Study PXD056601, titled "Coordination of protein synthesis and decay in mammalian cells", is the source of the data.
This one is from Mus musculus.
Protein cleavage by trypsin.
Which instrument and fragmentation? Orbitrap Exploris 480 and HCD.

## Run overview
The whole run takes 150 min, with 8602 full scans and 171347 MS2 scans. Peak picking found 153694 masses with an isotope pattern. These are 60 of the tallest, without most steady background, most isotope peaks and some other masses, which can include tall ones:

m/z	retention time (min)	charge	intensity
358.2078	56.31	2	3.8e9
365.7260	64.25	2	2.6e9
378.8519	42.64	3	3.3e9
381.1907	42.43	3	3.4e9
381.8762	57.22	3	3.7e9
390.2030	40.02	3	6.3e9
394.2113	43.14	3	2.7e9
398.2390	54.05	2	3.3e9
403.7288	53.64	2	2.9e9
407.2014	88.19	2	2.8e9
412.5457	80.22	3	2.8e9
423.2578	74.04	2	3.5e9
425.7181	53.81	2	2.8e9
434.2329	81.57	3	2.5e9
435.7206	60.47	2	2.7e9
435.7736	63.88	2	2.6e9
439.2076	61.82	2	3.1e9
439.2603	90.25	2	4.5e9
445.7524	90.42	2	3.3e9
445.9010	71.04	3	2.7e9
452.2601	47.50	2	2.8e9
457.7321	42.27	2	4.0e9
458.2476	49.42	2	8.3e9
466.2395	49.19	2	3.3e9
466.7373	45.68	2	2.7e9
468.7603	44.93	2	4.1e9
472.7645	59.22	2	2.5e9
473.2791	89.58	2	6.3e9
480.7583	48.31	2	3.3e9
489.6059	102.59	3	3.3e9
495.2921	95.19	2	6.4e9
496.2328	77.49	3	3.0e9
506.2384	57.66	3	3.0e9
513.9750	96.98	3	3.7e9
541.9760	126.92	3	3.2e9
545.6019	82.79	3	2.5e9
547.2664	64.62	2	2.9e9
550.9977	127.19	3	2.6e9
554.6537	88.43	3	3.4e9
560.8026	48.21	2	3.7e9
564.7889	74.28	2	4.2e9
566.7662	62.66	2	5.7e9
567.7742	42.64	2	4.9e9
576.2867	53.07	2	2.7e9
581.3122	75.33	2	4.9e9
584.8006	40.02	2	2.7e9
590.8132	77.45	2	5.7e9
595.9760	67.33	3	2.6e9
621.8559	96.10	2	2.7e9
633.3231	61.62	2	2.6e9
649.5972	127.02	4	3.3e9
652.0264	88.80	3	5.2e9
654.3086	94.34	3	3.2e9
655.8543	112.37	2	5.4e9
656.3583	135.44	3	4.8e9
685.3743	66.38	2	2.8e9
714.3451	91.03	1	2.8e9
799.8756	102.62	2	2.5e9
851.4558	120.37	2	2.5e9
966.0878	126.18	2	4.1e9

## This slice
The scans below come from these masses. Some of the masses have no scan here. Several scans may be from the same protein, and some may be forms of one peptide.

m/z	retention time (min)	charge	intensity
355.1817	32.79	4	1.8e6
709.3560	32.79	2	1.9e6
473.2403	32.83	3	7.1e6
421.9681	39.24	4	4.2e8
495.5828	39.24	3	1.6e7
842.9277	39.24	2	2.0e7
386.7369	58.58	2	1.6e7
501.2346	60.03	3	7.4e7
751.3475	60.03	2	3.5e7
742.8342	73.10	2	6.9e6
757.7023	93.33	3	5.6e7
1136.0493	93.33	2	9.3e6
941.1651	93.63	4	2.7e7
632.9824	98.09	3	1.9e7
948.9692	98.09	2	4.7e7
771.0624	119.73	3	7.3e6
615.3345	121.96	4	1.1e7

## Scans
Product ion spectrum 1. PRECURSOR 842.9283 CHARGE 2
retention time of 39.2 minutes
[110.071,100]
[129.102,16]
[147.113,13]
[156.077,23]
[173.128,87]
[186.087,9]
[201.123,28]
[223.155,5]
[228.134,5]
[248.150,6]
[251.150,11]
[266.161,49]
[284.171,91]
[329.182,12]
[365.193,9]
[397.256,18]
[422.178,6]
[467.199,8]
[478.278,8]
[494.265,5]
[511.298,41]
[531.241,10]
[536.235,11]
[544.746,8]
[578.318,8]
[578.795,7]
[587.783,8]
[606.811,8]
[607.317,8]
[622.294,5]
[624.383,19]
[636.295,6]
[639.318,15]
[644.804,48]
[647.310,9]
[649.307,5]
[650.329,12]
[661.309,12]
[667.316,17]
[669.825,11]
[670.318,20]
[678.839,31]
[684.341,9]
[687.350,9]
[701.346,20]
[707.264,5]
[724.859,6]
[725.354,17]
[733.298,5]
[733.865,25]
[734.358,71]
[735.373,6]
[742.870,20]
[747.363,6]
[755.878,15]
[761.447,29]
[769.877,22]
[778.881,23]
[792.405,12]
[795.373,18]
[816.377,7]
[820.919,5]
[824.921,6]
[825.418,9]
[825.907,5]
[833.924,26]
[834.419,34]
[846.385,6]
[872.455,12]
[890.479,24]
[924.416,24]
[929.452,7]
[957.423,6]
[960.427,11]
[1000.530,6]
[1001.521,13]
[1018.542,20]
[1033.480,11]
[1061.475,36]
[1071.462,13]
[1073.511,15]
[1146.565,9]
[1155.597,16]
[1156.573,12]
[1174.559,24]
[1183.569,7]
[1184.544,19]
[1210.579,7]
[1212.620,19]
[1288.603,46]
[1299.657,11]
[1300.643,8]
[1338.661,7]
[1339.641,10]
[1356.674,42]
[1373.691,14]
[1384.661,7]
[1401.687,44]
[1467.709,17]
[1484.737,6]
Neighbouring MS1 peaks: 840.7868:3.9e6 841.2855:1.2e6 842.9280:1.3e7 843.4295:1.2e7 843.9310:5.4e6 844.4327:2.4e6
Shortlist:
1. TVQGSGHQEHINIHK	99%
Protein: Src substrate cortactin (Cttn, Q60598)
Marked peaks: 110.071 -> imm. H, 284.171 -> y2, 173.128 -> a2, 734.358 -> y13-NH3 2+, 266.161 -> y2-H2O, 644.804 -> b12 2+, 1288.603 -> b12, 1401.687 -> b13, 1356.674 -> y12, 511.298 -> y4, 1061.475 -> b10, 834.419 -> precursor-NH3 2+, 678.839 -> y12 2+, 761.447 -> y6, 201.123 -> b2, 833.924 -> precursor-H2O 2+, 733.865 -> y13-H2O 2+, 1174.559 -> b11, 924.416 -> b9, 890.479 -> y7, 769.877 -> b14 2+, 742.870 -> y13 2+, 1018.542 -> y8, 701.346 -> b13 2+, 624.383 -> y5, 1212.620 -> y10, 795.373 -> b8, 397.256 -> y3, 1467.709 -> y13-NH3, 667.316 -> b7, 129.102 -> y1-H2O, 1155.597 -> y9, 639.318 -> a7, 1373.691 -> a13, 147.113 -> y1, 1001.521 -> y8-NH3, 329.182 -> b3, 792.405 -> y14 2+, 650.329 -> y11 2+, 251.150 -> internal HI, 1299.657 -> y11, 1033.480 -> a10, 531.241 -> b10 2+, 1339.641 -> y12-NH3, 365.193 -> internal HIN, 186.087 -> internal QG, 1146.565 -> a11, 607.317 -> y10 2+ isotope, 478.278 -> internal HINI, 587.783 -> b11 2+, 606.811 -> y10 2+, 1338.661 -> y12-H2O, 1384.661 -> b13-NH3, 1000.530 -> y8-H2O, 1484.737 -> y13, 636.295 -> b12-NH3 2+, 223.155 -> internal HI-CO, 228.134 -> internal VQ, 649.307 -> b7-H2O

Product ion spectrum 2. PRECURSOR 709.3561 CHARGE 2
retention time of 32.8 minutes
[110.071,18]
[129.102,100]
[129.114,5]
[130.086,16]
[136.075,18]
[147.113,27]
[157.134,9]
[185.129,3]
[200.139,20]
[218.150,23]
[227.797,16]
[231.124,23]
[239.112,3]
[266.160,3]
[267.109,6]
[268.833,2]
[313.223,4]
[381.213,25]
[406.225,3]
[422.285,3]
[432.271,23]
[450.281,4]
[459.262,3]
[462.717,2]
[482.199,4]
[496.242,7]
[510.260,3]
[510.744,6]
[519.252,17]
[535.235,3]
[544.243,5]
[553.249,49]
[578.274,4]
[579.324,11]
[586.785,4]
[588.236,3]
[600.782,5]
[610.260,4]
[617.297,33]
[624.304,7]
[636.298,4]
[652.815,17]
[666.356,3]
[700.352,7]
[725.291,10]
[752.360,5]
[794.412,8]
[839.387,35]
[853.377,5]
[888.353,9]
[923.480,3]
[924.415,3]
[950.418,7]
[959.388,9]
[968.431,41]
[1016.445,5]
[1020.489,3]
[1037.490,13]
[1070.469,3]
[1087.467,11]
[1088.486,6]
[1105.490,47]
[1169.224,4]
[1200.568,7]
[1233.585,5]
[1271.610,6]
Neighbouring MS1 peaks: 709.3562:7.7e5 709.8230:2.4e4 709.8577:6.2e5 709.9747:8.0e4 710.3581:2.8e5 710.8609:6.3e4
Shortlist:
1. LAKHESQQDYAK	99%
Protein: Src substrate cortactin (Cttn, Q60598)
Marked peaks: 129.102 -> y1-H2O, 553.249 -> y9 2+, 1105.490 -> y9, 968.431 -> y8, 839.387 -> y7, 617.297 -> y10 2+, 147.113 -> y1, 381.213 -> y3, 218.150 -> y2, 432.271 -> b4-H2O, 200.139 -> y2-H2O, 110.071 -> imm. H, 136.075 -> imm. Y, 519.252 -> b9 2+, 652.815 -> y11 2+, 130.086 -> y1-NH3, 1037.490 -> b9, 579.324 -> b5, 157.134 -> a2, 794.412 -> b7, 624.304 -> y5, 1200.568 -> b10, 950.418 -> y8-H2O, 496.242 -> y4, 700.352 -> precursor-H2O 2+, 267.109 -> internal HE, 1271.610 -> b11, 510.744 -> b9-NH3 2+, 752.360 -> y6, 600.782 -> b10 2+, 544.243 -> y9-H2O 2+, 1233.585 -> y10, 636.298 -> b11 2+, 313.223 -> b3, 482.199 -> internal HESQ, 450.281 -> b4, 666.356 -> b6, 185.129 -> b2, 422.285 -> a4, 239.112 -> internal HE-CO, 266.160 -> internal KH

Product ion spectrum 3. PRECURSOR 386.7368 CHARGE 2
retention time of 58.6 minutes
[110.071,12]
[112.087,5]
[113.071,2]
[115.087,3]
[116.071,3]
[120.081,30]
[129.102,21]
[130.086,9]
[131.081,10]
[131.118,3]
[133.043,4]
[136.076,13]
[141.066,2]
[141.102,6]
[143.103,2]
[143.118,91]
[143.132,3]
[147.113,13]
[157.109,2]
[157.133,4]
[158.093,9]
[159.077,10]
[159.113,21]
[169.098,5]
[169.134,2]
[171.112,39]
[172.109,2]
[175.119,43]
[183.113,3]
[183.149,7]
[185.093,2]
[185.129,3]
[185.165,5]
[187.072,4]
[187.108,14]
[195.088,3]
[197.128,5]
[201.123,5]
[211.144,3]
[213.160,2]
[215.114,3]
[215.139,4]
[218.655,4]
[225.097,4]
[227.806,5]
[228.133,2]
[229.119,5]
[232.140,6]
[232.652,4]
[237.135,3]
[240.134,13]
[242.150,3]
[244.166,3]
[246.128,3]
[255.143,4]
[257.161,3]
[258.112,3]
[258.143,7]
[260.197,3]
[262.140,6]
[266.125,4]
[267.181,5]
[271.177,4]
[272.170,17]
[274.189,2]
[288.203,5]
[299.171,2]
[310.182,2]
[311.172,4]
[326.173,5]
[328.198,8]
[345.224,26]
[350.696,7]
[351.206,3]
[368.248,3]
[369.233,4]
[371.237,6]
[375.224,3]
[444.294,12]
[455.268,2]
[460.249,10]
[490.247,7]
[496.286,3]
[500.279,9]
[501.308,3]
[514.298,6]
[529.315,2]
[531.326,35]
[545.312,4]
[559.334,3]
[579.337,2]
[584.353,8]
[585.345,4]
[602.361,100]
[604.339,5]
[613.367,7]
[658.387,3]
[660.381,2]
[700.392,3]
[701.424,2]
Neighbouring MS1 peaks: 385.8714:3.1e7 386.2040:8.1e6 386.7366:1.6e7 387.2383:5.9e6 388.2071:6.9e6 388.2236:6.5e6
Shortlist:
1. AVASVLGR	99%
Protein: (Lyso)-N-acylphosphatidylethanolamine lipase (Abhd4, Q8VD66)
Marked peaks: 602.361 -> y6, 143.118 -> a2, 175.119 -> y1, 171.112 -> b2, 531.326 -> y5, 345.224 -> y3, 159.113 -> internal SV-CO, 187.108 -> internal SV, 240.134 -> internal VAS-H2O, 444.294 -> y4, 159.077 -> internal AS, 131.081 -> internal AS-CO, 158.093 -> y1-NH3, 328.198 -> y3-NH3, 584.353 -> y6-H2O, 258.143 -> internal VAS, 232.140 -> y2, 514.298 -> y5-NH3, 112.087 -> imm. R-NH3, 185.165 -> internal VL-CO, 169.098 -> internal SV-H2O, 311.172 -> b4-H2O, 242.150 -> b3, 257.161 -> y5-H2O 2+, 215.114 -> y2-NH3, 701.424 -> y7, 141.066 -> internal AS-H2O, 157.109 -> y1-H2O, 213.160 -> internal VL

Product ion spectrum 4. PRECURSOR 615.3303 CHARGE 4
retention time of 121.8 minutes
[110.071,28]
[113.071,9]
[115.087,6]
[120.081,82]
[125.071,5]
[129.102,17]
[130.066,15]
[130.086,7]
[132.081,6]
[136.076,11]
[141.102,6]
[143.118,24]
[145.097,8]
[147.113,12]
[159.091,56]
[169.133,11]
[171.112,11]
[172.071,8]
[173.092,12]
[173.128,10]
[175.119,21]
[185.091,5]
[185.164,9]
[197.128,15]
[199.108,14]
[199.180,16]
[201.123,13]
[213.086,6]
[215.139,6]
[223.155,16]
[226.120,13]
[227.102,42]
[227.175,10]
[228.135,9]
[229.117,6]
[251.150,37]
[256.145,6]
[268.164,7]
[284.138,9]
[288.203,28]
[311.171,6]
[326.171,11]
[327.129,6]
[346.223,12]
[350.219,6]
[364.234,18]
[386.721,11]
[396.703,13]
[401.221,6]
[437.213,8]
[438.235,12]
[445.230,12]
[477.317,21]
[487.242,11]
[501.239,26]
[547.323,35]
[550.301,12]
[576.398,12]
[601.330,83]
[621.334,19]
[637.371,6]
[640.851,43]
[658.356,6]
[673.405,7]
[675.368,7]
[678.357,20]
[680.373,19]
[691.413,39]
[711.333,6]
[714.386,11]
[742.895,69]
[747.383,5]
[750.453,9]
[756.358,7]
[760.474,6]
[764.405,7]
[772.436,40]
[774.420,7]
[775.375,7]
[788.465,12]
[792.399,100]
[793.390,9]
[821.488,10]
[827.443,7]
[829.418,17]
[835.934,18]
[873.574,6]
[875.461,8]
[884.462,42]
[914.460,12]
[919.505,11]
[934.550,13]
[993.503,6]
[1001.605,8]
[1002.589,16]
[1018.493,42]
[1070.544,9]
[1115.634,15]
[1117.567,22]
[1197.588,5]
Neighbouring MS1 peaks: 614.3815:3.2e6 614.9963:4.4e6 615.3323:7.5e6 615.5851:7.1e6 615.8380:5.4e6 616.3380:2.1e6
Shortlist:
1. HLILVDPWGFPLRPTDPSEIR	90%
Protein: (Lyso)-N-acylphosphatidylethanolamine lipase (Abhd4, Q8VD66)
Marked peaks: 601.330 -> y5, 120.081 -> imm. F, 742.895 -> y13 2+, 159.091 -> imm. W, 640.851 -> y11 2+, 884.462 -> y15 2+, 691.413 -> b6, 251.150 -> b2, 288.203 -> y2, 110.071 -> imm. H, 175.119 -> y1, 477.317 -> b4, 680.373 -> internal PLRPTD, 364.234 -> b3, 835.934 -> y14 2+, 223.155 -> a2, 199.180 -> internal LI-CO, 199.108 -> internal PT, 914.460 -> y8, 788.465 -> b7, 346.223 -> b3-H2O, 714.386 -> y12 2+, 171.112 -> internal PT-CO, 227.175 -> internal LI, 284.138 -> internal PW, 875.461 -> y15-H2O 2+, 673.405 -> b6-H2O, 774.420 -> y20 3+, 256.145 -> internal PW-CO, 213.086 -> internal DP, 760.474 -> a7, 185.091 -> internal PS

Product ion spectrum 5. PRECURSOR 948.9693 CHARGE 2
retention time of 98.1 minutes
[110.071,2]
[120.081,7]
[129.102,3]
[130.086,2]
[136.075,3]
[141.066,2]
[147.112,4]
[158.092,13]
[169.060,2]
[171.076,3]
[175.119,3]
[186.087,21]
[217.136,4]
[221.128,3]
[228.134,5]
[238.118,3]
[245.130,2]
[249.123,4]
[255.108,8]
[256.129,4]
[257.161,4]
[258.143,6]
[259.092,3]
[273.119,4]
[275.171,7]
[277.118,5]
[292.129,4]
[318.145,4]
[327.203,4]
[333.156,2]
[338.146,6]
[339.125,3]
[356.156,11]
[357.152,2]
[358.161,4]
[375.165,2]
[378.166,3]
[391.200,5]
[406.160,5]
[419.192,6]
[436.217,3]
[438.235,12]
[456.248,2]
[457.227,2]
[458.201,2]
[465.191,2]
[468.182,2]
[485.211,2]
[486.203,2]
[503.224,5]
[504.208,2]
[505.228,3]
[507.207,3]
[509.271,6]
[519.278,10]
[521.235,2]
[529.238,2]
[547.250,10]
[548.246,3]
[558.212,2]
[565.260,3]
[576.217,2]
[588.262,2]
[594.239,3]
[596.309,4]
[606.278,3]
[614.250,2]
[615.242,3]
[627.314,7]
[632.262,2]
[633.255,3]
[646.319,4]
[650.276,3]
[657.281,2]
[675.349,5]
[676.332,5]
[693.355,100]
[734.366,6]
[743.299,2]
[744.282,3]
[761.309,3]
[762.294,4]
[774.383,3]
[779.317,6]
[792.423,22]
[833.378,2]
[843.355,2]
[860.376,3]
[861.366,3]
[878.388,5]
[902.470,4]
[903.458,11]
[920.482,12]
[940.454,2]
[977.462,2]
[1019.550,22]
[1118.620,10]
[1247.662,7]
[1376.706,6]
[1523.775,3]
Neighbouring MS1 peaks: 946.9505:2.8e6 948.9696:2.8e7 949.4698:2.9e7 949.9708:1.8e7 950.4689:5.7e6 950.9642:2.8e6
Shortlist:
1. NASTFEEVVQVPSAYQK	99%
Protein: Src substrate cortactin (Cttn, Q60598)
Marked peaks: 693.355 -> y6, 1019.550 -> y9, 792.423 -> y7, 186.087 -> b2, 158.092 -> a2, 920.482 -> y8, 438.235 -> y3, 903.458 -> y8-NH3, 356.156 -> b4-H2O, 547.250 -> internal PSAYQ, 1118.620 -> y10, 255.108 -> b3-H2O, 1247.662 -> y11, 120.081 -> imm. F, 275.171 -> y2, 509.271 -> y4, 1376.706 -> y12, 419.192 -> internal PSAY, 258.143 -> y2-NH3, 779.317 -> b7, 406.160 -> internal FEE, 277.118 -> internal FE, 675.349 -> y6-H2O, 676.332 -> y6-NH3, 878.388 -> b8, 228.134 -> internal VQ, 503.224 -> b5-H2O, 256.129 -> internal PSA, 327.203 -> internal VVQ, 762.294 -> b7-NH3, 596.309 -> y5, 147.112 -> y1, 257.161 -> y2-H2O, 249.123 -> internal TF, 292.129 -> internal YQ, 358.161 -> internal EEV, 273.119 -> b3, 902.470 -> y8-H2O, 129.102 -> y1-H2O, 505.228 -> internal FEEV, 861.366 -> b8-NH3, 507.207 -> internal TFEE, 650.276 -> b6, 259.092 -> internal EE, 221.128 -> internal TF-CO, 761.309 -> b7-H2O, 1523.775 -> y13, 378.166 -> internal TFE, 238.118 -> internal PSA-H2O, 860.376 -> b8-H2O, 136.075 -> imm. Y, 633.255 -> b6-NH3, 977.462 -> b9, 169.060 -> b2-NH3, 130.086 -> y1-NH3, 456.248 -> internal EVVQ, 504.208 -> b5-NH3, 521.235 -> b5, 632.262 -> b6-H2O, 940.454 -> precursor-NH3 2+, 457.227 -> internal EEVV

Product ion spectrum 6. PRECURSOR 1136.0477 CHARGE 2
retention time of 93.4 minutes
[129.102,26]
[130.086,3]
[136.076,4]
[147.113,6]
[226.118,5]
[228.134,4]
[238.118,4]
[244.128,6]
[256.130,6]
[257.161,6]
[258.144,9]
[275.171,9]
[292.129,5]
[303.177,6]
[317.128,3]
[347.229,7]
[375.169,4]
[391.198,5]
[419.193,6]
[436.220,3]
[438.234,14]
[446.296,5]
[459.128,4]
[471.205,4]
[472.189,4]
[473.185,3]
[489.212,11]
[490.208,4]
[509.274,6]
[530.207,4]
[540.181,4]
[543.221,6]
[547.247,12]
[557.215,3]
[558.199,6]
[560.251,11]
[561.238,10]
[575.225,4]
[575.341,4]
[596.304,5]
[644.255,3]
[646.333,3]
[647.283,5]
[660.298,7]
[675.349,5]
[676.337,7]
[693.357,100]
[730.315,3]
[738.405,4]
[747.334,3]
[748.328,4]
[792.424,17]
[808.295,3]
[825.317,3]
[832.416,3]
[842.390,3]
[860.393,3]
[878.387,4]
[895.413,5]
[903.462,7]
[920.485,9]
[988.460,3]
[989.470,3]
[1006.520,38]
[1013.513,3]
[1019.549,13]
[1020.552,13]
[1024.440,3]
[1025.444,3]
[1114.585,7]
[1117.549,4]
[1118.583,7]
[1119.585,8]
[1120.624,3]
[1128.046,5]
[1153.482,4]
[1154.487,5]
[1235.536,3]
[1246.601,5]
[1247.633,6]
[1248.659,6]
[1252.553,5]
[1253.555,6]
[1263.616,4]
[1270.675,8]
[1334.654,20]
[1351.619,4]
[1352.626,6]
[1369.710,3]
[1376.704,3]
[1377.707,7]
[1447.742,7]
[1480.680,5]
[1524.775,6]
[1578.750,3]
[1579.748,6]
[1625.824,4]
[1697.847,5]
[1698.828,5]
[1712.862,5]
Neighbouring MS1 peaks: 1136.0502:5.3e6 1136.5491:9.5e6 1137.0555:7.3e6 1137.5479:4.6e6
Against scan 5, this peptide measures about 374.16 Da heavier. Shared peaks include scan 5's y3, y4, y5, y6, y7, y8, y9 and y12. Shifted by that mass: scan 5's b2 to 560.251 (b5 here), b3 to 647.283 (b6 here), b6 to 1024.440 (b9 here), b7 to 1153.482 (b10 here), b8 to 1252.553 (b11 here).
Shortlist:
1. MDKNASTFEEVVQVPSAYQK	99%
Protein: Src substrate cortactin (Cttn, Q60598)
Marked peaks: 693.357 -> y6, 129.102 -> y1-H2O, 792.424 -> y7, 438.234 -> y3, 1020.552 -> y9 isotope, 1019.549 -> y9, 547.247 -> internal PSAYQ, 560.251 -> b5, 489.212 -> b4, 920.485 -> y8, 275.171 -> y2, 258.144 -> y2-NH3, 903.462 -> y8-NH3, 509.274 -> y4, 543.221 -> b5-NH3, 147.113 -> y1, 1253.555 -> b11 isotope, 419.193 -> internal PSAY, 1352.626 -> b12 isotope, 257.161 -> y2-H2O, 244.128 -> internal DK, 256.130 -> internal PSA, 647.283 -> b6, 1252.553 -> b11, 596.304 -> y5, 292.129 -> internal YQ, 675.349 -> y6-H2O, 1154.487 -> b10 isotope, 375.169 -> b3, 1351.619 -> b12, 471.205 -> b4-H2O, 472.189 -> b4-NH3, 136.076 -> imm. Y, 748.328 -> b7, 1153.482 -> b10, 238.118 -> internal PSA-H2O, 228.134 -> internal VQ, 1376.704 -> y12, 730.315 -> b7-H2O, 1578.750 -> b14, 1025.444 -> b9 isotope, 130.086 -> y1-NH3, 1024.440 -> b9
Probable co-eluting peptide: NGSC(+57.02)GVSYIAQEPGNYEVSIK (2+, m/z 1136.53): 347.229 -> y3, 446.296 -> y4, 575.225 -> b6, 575.341 -> y5, 738.405 -> y6, 825.317 -> b8, 1006.520 -> y9, 1263.616 -> y11, 1334.654 -> y12, 1447.742 -> y13, 1697.847 -> y15

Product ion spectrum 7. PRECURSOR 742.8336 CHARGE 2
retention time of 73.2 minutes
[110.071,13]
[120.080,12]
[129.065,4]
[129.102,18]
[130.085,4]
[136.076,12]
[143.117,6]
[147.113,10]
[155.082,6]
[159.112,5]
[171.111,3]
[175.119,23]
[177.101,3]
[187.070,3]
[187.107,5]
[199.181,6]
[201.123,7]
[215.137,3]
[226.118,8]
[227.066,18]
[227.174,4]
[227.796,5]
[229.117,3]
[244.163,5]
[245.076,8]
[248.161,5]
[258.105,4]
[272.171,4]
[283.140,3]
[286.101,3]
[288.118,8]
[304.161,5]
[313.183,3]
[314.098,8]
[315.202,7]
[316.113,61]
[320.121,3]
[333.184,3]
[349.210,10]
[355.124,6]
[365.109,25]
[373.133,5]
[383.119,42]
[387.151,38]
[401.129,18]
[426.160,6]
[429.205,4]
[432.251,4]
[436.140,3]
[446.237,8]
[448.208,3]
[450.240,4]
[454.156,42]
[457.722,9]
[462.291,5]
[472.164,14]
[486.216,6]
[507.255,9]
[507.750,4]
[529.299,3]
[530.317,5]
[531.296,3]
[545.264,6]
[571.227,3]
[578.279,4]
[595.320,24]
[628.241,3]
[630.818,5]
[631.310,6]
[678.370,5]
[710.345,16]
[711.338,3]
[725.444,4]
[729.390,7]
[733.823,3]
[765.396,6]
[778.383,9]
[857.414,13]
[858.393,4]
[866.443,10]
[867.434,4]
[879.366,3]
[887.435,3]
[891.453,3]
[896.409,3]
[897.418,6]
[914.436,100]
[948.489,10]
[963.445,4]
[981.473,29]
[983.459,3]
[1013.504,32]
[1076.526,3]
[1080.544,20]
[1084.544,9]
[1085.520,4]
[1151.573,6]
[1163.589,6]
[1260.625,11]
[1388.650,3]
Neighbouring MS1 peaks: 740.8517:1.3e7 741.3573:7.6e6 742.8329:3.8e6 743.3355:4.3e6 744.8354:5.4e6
Shortlist:
1. (-17.03)-QDSSAVGFDYKER	99%
Protein: Src substrate cortactin (Cttn, Q60598)
Marked peaks: 914.436 -> y7, 454.156 -> b5-H2O, 383.119 -> b4-H2O, 1013.504 -> y8, 595.320 -> y4, 175.119 -> y1, 227.066 -> b2, 401.129 -> b4, 710.345 -> y5, 472.164 -> b5, 857.414 -> y6, 120.080 -> imm. F, 136.076 -> imm. Y, 457.722 -> y7 2+, 507.255 -> y8 2+, 1084.544 -> y9, 314.098 -> b3, 143.117 -> internal AV-CO, 304.161 -> y2, 373.133 -> a4, 171.111 -> internal AV, 733.823 -> precursor-H2O 2+, 286.101 -> a3, 320.121 -> internal GFD

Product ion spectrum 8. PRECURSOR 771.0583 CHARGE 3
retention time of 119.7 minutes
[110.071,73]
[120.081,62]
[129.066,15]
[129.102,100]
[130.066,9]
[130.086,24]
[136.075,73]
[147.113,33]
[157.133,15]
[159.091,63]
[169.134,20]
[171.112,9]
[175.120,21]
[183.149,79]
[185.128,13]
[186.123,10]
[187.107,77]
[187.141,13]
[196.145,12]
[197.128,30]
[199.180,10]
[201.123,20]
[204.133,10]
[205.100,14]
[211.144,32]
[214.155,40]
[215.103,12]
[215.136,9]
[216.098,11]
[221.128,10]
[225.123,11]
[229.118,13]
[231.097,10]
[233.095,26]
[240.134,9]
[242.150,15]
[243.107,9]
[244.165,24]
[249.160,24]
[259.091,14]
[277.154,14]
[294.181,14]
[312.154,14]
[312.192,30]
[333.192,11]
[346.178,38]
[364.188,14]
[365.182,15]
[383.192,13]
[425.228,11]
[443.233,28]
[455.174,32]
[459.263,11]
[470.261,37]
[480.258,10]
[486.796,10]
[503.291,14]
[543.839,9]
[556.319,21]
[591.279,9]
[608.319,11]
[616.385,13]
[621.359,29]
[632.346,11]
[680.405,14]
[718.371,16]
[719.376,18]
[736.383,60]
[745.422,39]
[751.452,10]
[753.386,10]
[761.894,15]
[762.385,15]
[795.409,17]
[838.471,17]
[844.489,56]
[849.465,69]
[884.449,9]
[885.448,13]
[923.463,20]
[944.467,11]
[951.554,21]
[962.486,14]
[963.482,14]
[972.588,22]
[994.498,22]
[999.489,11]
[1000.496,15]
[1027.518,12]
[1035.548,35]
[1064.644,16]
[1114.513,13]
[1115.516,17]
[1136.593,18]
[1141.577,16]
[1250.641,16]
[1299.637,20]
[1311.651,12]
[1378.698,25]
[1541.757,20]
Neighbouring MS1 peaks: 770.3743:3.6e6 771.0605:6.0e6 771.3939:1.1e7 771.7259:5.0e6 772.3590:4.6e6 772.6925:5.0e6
Shortlist:
1. DVPITMIYGANTWIDTSTGKK	98%
Protein: (Lyso)-N-acylphosphatidylethanolamine lipase (Abhd4, Q8VD66)
Marked peaks: 129.102 -> y1-H2O, 187.107 -> a2, 136.075 -> imm. Y, 849.465 -> y8, 159.091 -> imm. W, 736.383 -> y7, 346.178 -> internal ITM, 1035.548 -> y9, 147.113 -> y1, 312.192 -> internal PIT, 621.359 -> y6, 443.233 -> internal PITM, 1378.698 -> y13, 130.086 -> y1-NH3, 556.319 -> internal PITMI, 1541.757 -> y14, 1136.593 -> y10, 719.376 -> internal PITMIY, 718.371 -> y7-H2O, 1250.641 -> y11, 762.385 -> y14-H2O 2+, 1000.496 -> y18 2+, 312.154 -> b3, 294.181 -> internal PIT-H2O, 215.103 -> b2, 459.263 -> internal ITMI, 243.107 -> internal GAN, 884.449 -> y16-H2O 2+

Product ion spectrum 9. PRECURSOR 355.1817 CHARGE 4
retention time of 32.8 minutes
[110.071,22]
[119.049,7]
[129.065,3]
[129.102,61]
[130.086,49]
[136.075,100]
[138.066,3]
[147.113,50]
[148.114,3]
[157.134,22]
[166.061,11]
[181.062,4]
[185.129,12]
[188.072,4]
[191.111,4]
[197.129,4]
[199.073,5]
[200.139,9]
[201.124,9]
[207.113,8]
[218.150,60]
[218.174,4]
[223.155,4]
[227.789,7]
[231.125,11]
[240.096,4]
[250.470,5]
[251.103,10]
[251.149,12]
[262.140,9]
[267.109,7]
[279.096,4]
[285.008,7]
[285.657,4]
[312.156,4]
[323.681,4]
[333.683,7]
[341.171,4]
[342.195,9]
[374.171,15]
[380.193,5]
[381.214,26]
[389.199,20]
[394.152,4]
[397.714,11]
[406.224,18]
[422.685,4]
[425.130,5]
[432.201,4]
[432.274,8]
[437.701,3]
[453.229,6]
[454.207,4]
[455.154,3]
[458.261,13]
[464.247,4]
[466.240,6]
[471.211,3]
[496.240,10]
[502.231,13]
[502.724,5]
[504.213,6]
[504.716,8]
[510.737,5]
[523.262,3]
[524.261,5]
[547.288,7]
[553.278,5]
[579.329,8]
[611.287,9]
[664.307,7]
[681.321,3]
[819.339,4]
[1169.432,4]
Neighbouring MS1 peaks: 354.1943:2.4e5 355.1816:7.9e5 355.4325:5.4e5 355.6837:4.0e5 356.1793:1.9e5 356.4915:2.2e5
The same neutral mass as scan 2, at another charge and at about the same time. Recurring here: that scan's b2, b5, y1, y2, y3 and y4.
Shortlist:
1. LAKHESQQDYAK	99%
Protein: Src substrate cortactin (Cttn, Q60598)
Marked peaks: 136.075 -> imm. Y, 129.102 -> y1-H2O, 218.150 -> y2, 147.113 -> y1, 130.086 -> y1-NH3, 381.214 -> y3, 157.134 -> a2, 110.071 -> imm. H, 389.199 -> b7-NH3 2+, 185.129 -> b2, 397.714 -> b7 2+, 496.240 -> y4, 251.103 -> internal DY-CO, 200.139 -> y2-H2O, 201.124 -> y2-NH3, 432.274 -> b4-H2O, 579.329 -> b5, 267.109 -> internal HE, 333.683 -> b6 2+, 466.240 -> internal AKHE, 453.229 -> b8-NH3 2+, 510.737 -> b9-NH3 2+, 191.111 -> y3 2+, 279.096 -> internal DY, 148.114 -> y1 isotope

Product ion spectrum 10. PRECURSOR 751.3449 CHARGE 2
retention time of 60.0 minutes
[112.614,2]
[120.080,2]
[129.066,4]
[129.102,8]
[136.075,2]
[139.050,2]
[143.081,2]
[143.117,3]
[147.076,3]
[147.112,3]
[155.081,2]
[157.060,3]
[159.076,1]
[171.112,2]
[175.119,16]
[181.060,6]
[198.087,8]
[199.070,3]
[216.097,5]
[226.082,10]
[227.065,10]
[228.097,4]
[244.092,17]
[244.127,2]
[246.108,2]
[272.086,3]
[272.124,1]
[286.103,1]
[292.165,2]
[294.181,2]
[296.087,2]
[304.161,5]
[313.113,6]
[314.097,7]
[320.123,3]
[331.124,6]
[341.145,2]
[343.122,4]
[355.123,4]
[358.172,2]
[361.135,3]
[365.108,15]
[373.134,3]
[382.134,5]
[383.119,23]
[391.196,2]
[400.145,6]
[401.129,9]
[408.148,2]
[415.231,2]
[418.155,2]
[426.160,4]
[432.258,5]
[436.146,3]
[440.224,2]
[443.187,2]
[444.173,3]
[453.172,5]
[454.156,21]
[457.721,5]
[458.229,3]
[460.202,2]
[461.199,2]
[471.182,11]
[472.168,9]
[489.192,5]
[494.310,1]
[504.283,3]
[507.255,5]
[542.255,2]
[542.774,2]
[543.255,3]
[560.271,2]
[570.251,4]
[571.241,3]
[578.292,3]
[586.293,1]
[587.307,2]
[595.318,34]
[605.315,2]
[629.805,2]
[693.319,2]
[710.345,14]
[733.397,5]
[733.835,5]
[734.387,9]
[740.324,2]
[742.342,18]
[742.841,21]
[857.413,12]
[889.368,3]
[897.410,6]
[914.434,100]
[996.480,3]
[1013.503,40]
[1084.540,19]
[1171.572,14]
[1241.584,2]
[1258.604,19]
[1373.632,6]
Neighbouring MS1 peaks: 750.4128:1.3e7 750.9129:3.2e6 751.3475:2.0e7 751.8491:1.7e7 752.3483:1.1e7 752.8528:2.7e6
Against scan 7, this peptide measures about 17.02 Da heavier. Shared peaks include that scan's y4, y5, y6, y7, y7 2+, y8, y8 2+ and y9. Shifted by that mass: that scan's b2 to 244.092, b3 to 331.124, b4 to 418.155, b5 to 489.192.
Shortlist:
1. QDSSAVGFDYKER	99%
Protein: Src substrate cortactin (Cttn, Q60598)
Marked peaks: 914.434 -> y7, 1013.503 -> y8, 595.318 -> y4, 742.841 -> precursor-NH3 2+, 1258.604 -> y11, 1084.540 -> y9, 742.342 -> precursor-H2O 2+, 244.092 -> b2, 175.119 -> y1, 710.345 -> y5, 1171.572 -> y10, 857.413 -> y6, 471.182 -> b5-H2O, 226.082 -> b2-H2O, 227.065 -> b2-NH3, 401.129 -> b4-NH3, 472.168 -> b5-NH3, 314.097 -> b3-NH3, 400.145 -> b4-H2O, 331.124 -> b3, 313.113 -> b3-H2O, 897.410 -> y7-NH3, 1373.632 -> y12, 216.097 -> a2, 457.721 -> y7 2+, 304.161 -> y2, 432.258 -> y3, 507.255 -> y8 2+, 489.192 -> b5, 228.097 -> internal SSA-H2O, 570.251 -> b6-H2O, 361.135 -> internal DSSA, 143.117 -> internal AV-CO, 578.292 -> y4-NH3, 320.123 -> internal GFD, 889.368 -> b9-H2O, 996.480 -> y8-NH3, 629.805 -> y11 2+, 418.155 -> b4, 246.108 -> internal SSA, 171.112 -> internal AV, 120.080 -> imm. F, 693.319 -> y5-NH3, 461.199 -> a5, 136.075 -> imm. Y, 415.231 -> y3-NH3, 542.774 -> y9 2+, 292.165 -> internal YK, 1241.584 -> y11-NH3, 586.293 -> y10 2+, 159.076 -> internal SA

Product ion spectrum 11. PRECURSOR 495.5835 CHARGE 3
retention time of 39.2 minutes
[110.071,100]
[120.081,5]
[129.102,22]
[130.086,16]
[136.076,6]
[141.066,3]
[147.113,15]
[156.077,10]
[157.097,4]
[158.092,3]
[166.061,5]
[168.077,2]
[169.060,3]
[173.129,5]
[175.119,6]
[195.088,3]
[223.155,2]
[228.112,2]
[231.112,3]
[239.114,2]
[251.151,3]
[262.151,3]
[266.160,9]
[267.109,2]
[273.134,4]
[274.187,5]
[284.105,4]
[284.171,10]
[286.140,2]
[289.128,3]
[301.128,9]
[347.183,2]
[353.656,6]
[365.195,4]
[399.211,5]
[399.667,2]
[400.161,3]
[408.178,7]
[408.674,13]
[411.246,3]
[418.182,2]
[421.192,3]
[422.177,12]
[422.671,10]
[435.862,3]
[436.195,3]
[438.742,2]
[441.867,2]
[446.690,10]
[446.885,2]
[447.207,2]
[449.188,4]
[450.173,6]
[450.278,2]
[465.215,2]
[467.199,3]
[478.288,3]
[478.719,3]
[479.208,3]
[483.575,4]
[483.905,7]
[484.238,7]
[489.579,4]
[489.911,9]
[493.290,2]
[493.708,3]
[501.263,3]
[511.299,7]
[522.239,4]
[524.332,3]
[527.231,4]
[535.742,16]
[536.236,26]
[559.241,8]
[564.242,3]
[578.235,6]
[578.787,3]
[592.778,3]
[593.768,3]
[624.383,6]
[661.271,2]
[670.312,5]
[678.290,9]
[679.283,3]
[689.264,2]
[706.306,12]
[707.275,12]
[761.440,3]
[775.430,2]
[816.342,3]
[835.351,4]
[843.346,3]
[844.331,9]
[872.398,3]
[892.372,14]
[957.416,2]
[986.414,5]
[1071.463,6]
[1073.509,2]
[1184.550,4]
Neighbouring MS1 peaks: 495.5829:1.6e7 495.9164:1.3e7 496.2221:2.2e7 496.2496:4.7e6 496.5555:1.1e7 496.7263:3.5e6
Compared with scan 1, the neutral mass is about 200.11 Da lighter. The two peak together, so the shorter may have broken off the longer in the ion source. The peaks in common include scan 1's y1, y2, y4, y5 and y6. Shifted by that mass: scan 1's b7 to 467.199 (b5 here).
Shortlist:
1. QGSGHQEHINIHK	99%
Protein: Src substrate cortactin (Cttn, Q60598)
Marked peaks: 110.071 -> imm. H, 536.236 -> b10-NH3 2+, 129.102 -> y1-H2O, 535.742 -> b10-H2O 2+, 130.086 -> y1-NH3, 147.113 -> y1, 422.177 -> b8-H2O 2+, 707.275 -> b7-NH3, 284.171 -> y2, 422.671 -> b8-NH3 2+, 266.160 -> y2-H2O, 844.331 -> b8-NH3, 489.911 -> precursor-NH3 3+, 511.299 -> y4, 1071.463 -> b10-NH3, 450.173 -> b5-NH3, 624.383 -> y5, 578.235 -> b6-NH3, 1184.550 -> b11-NH3, 489.579 -> precursor-H2O 3+, 365.195 -> internal HIN, 449.188 -> b5-H2O, 251.151 -> internal HI, 479.208 -> b9-NH3 2+, 467.199 -> b5, 761.440 -> y6, 289.128 -> b6-H2O 2+, 169.060 -> b2-NH3, 501.263 -> y8-NH3 2+, 478.719 -> b9-H2O 2+, 592.778 -> b11-NH3 2+, 843.346 -> b8-H2O, 195.088 -> internal GH, 158.092 -> a2, 168.077 -> b2-H2O, 223.155 -> internal HI-CO, 493.290 -> y4-H2O, 267.109 -> internal EH, 957.416 -> b9-NH3, 239.114 -> internal EH-CO

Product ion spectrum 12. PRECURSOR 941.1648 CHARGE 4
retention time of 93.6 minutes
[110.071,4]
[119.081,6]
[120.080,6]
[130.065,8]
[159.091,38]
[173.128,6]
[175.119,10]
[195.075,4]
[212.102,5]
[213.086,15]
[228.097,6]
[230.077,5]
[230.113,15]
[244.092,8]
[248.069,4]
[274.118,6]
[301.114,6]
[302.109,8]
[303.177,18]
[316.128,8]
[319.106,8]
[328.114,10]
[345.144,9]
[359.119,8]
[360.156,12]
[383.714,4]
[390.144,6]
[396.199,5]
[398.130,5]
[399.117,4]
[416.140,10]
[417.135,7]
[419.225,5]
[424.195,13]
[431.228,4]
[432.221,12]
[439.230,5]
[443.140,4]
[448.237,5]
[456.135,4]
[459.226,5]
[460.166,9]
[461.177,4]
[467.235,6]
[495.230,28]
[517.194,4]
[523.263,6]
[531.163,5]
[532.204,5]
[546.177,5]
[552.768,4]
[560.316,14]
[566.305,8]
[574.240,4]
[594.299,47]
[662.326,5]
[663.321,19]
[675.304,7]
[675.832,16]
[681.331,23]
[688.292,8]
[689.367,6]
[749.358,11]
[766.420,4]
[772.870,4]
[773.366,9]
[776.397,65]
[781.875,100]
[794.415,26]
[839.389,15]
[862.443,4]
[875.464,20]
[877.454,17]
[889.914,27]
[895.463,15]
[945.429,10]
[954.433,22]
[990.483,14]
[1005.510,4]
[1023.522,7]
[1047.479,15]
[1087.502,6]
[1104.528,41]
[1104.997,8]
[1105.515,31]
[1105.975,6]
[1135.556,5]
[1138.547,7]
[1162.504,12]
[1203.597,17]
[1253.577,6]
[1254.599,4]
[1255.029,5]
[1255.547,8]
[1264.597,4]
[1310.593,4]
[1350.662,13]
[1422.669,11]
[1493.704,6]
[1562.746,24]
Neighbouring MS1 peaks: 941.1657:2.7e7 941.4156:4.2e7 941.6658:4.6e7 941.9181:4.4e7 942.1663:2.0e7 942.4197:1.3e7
Shortlist:
1. ASAGHAVSITQDDGGADDWETDPDFVNDVSEKEQR	99%
Protein: Src substrate cortactin (Cttn, Q60598)
Marked peaks: 781.875 -> y13 2+, 776.397 -> y6, 594.299 -> b7, 1104.528 -> y9, 159.091 -> imm. W, 495.230 -> b6, 889.914 -> y15 2+, 794.415 -> b9, 1562.746 -> y13, 681.331 -> b8, 954.433 -> y16 2+, 875.464 -> y7, 663.321 -> b8-H2O, 303.177 -> y2, 1203.597 -> y10, 877.454 -> b10-H2O, 675.832 -> y11 2+, 230.113 -> b3, 213.086 -> internal DP, 839.389 -> y14 2+, 1047.479 -> y17 2+, 895.463 -> b10, 990.483 -> y8, 560.316 -> y4, 424.195 -> b5, 1350.662 -> y11, 360.156 -> internal PDF, 432.221 -> y3, 1162.504 -> y19 2+, 175.119 -> y1, 416.140 -> internal QDDG, 328.114 -> internal DPD, 945.429 -> y16-H2O 2+, 773.366 -> y13-NH3 2+, 460.166 -> internal TQDD, 566.305 -> a7, 1104.997 -> y18 2+, 359.119 -> internal QDD, 316.128 -> internal WE, 244.092 -> internal QD, 688.292 -> internal PDFVND, 1138.547 -> b12, 1023.522 -> b11, 675.304 -> b15-H2O 2+, 1253.577 -> b13, 1087.502 -> y9-NH3, 467.235 -> a6, 120.080 -> imm. F, 301.114 -> internal DGGA, 396.199 -> a5, 230.077 -> internal ND, 532.204 -> internal DWET, 439.230 -> b10-H2O 2+, 459.226 -> internal PDFV, 448.237 -> b10 2+, 212.102 -> b3-H2O, 1255.029 -> y22 2+, 552.768 -> y9 2+, 772.870 -> y13-H2O 2+, 766.420 -> a9, 1005.510 -> b11-H2O, 110.071 -> imm. H, 1310.593 -> b14

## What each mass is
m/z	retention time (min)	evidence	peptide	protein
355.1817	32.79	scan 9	LAKHESQQDYAK	Cttn
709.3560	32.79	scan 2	LAKHESQQDYAK	Cttn
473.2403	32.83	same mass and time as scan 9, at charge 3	LAKHESQQDYAK	Cttn
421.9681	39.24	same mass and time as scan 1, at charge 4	TVQGSGHQEHINIHK	Cttn
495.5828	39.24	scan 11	QGSGHQEHINIHK	Cttn
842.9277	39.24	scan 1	TVQGSGHQEHINIHK	Cttn
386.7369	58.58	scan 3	AVASVLGR	Abhd4
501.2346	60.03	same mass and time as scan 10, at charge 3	QDSSAVGFDYKER	Cttn
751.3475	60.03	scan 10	QDSSAVGFDYKER	Cttn
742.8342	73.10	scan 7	(-17.03)-QDSSAVGFDYKER	Cttn
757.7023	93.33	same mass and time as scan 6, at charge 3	MDKNASTFEEVVQVPSAYQK	Cttn
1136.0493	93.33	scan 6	MDKNASTFEEVVQVPSAYQK	Cttn
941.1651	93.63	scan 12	ASAGHAVSITQDDGGADDWETDPDFVNDVSEKEQR	Cttn
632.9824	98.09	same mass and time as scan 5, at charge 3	NASTFEEVVQVPSAYQK	Cttn
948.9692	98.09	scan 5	NASTFEEVVQVPSAYQK	Cttn
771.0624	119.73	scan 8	DVPITMIYGANTWIDTSTGKK	Abhd4
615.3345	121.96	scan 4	HLILVDPWGFPLRPTDPSEIR	Abhd4

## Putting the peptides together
- Scans 1, 2, 5, 6, 7, 9, 10, 11 and 12: 7 peptides of Src substrate cortactin (Cttn, Q60598). These scans cover residues 4-38, 43-57, 280-304 and 317-336 of its 546 residues.
- Scans 3, 4 and 8: 3 peptides of (Lyso)-N-acylphosphatidylethanolamine lipase (Abhd4, Q8VD66). These scans cover residues 165-185, 193-200 and 280-300 of its 342 residues.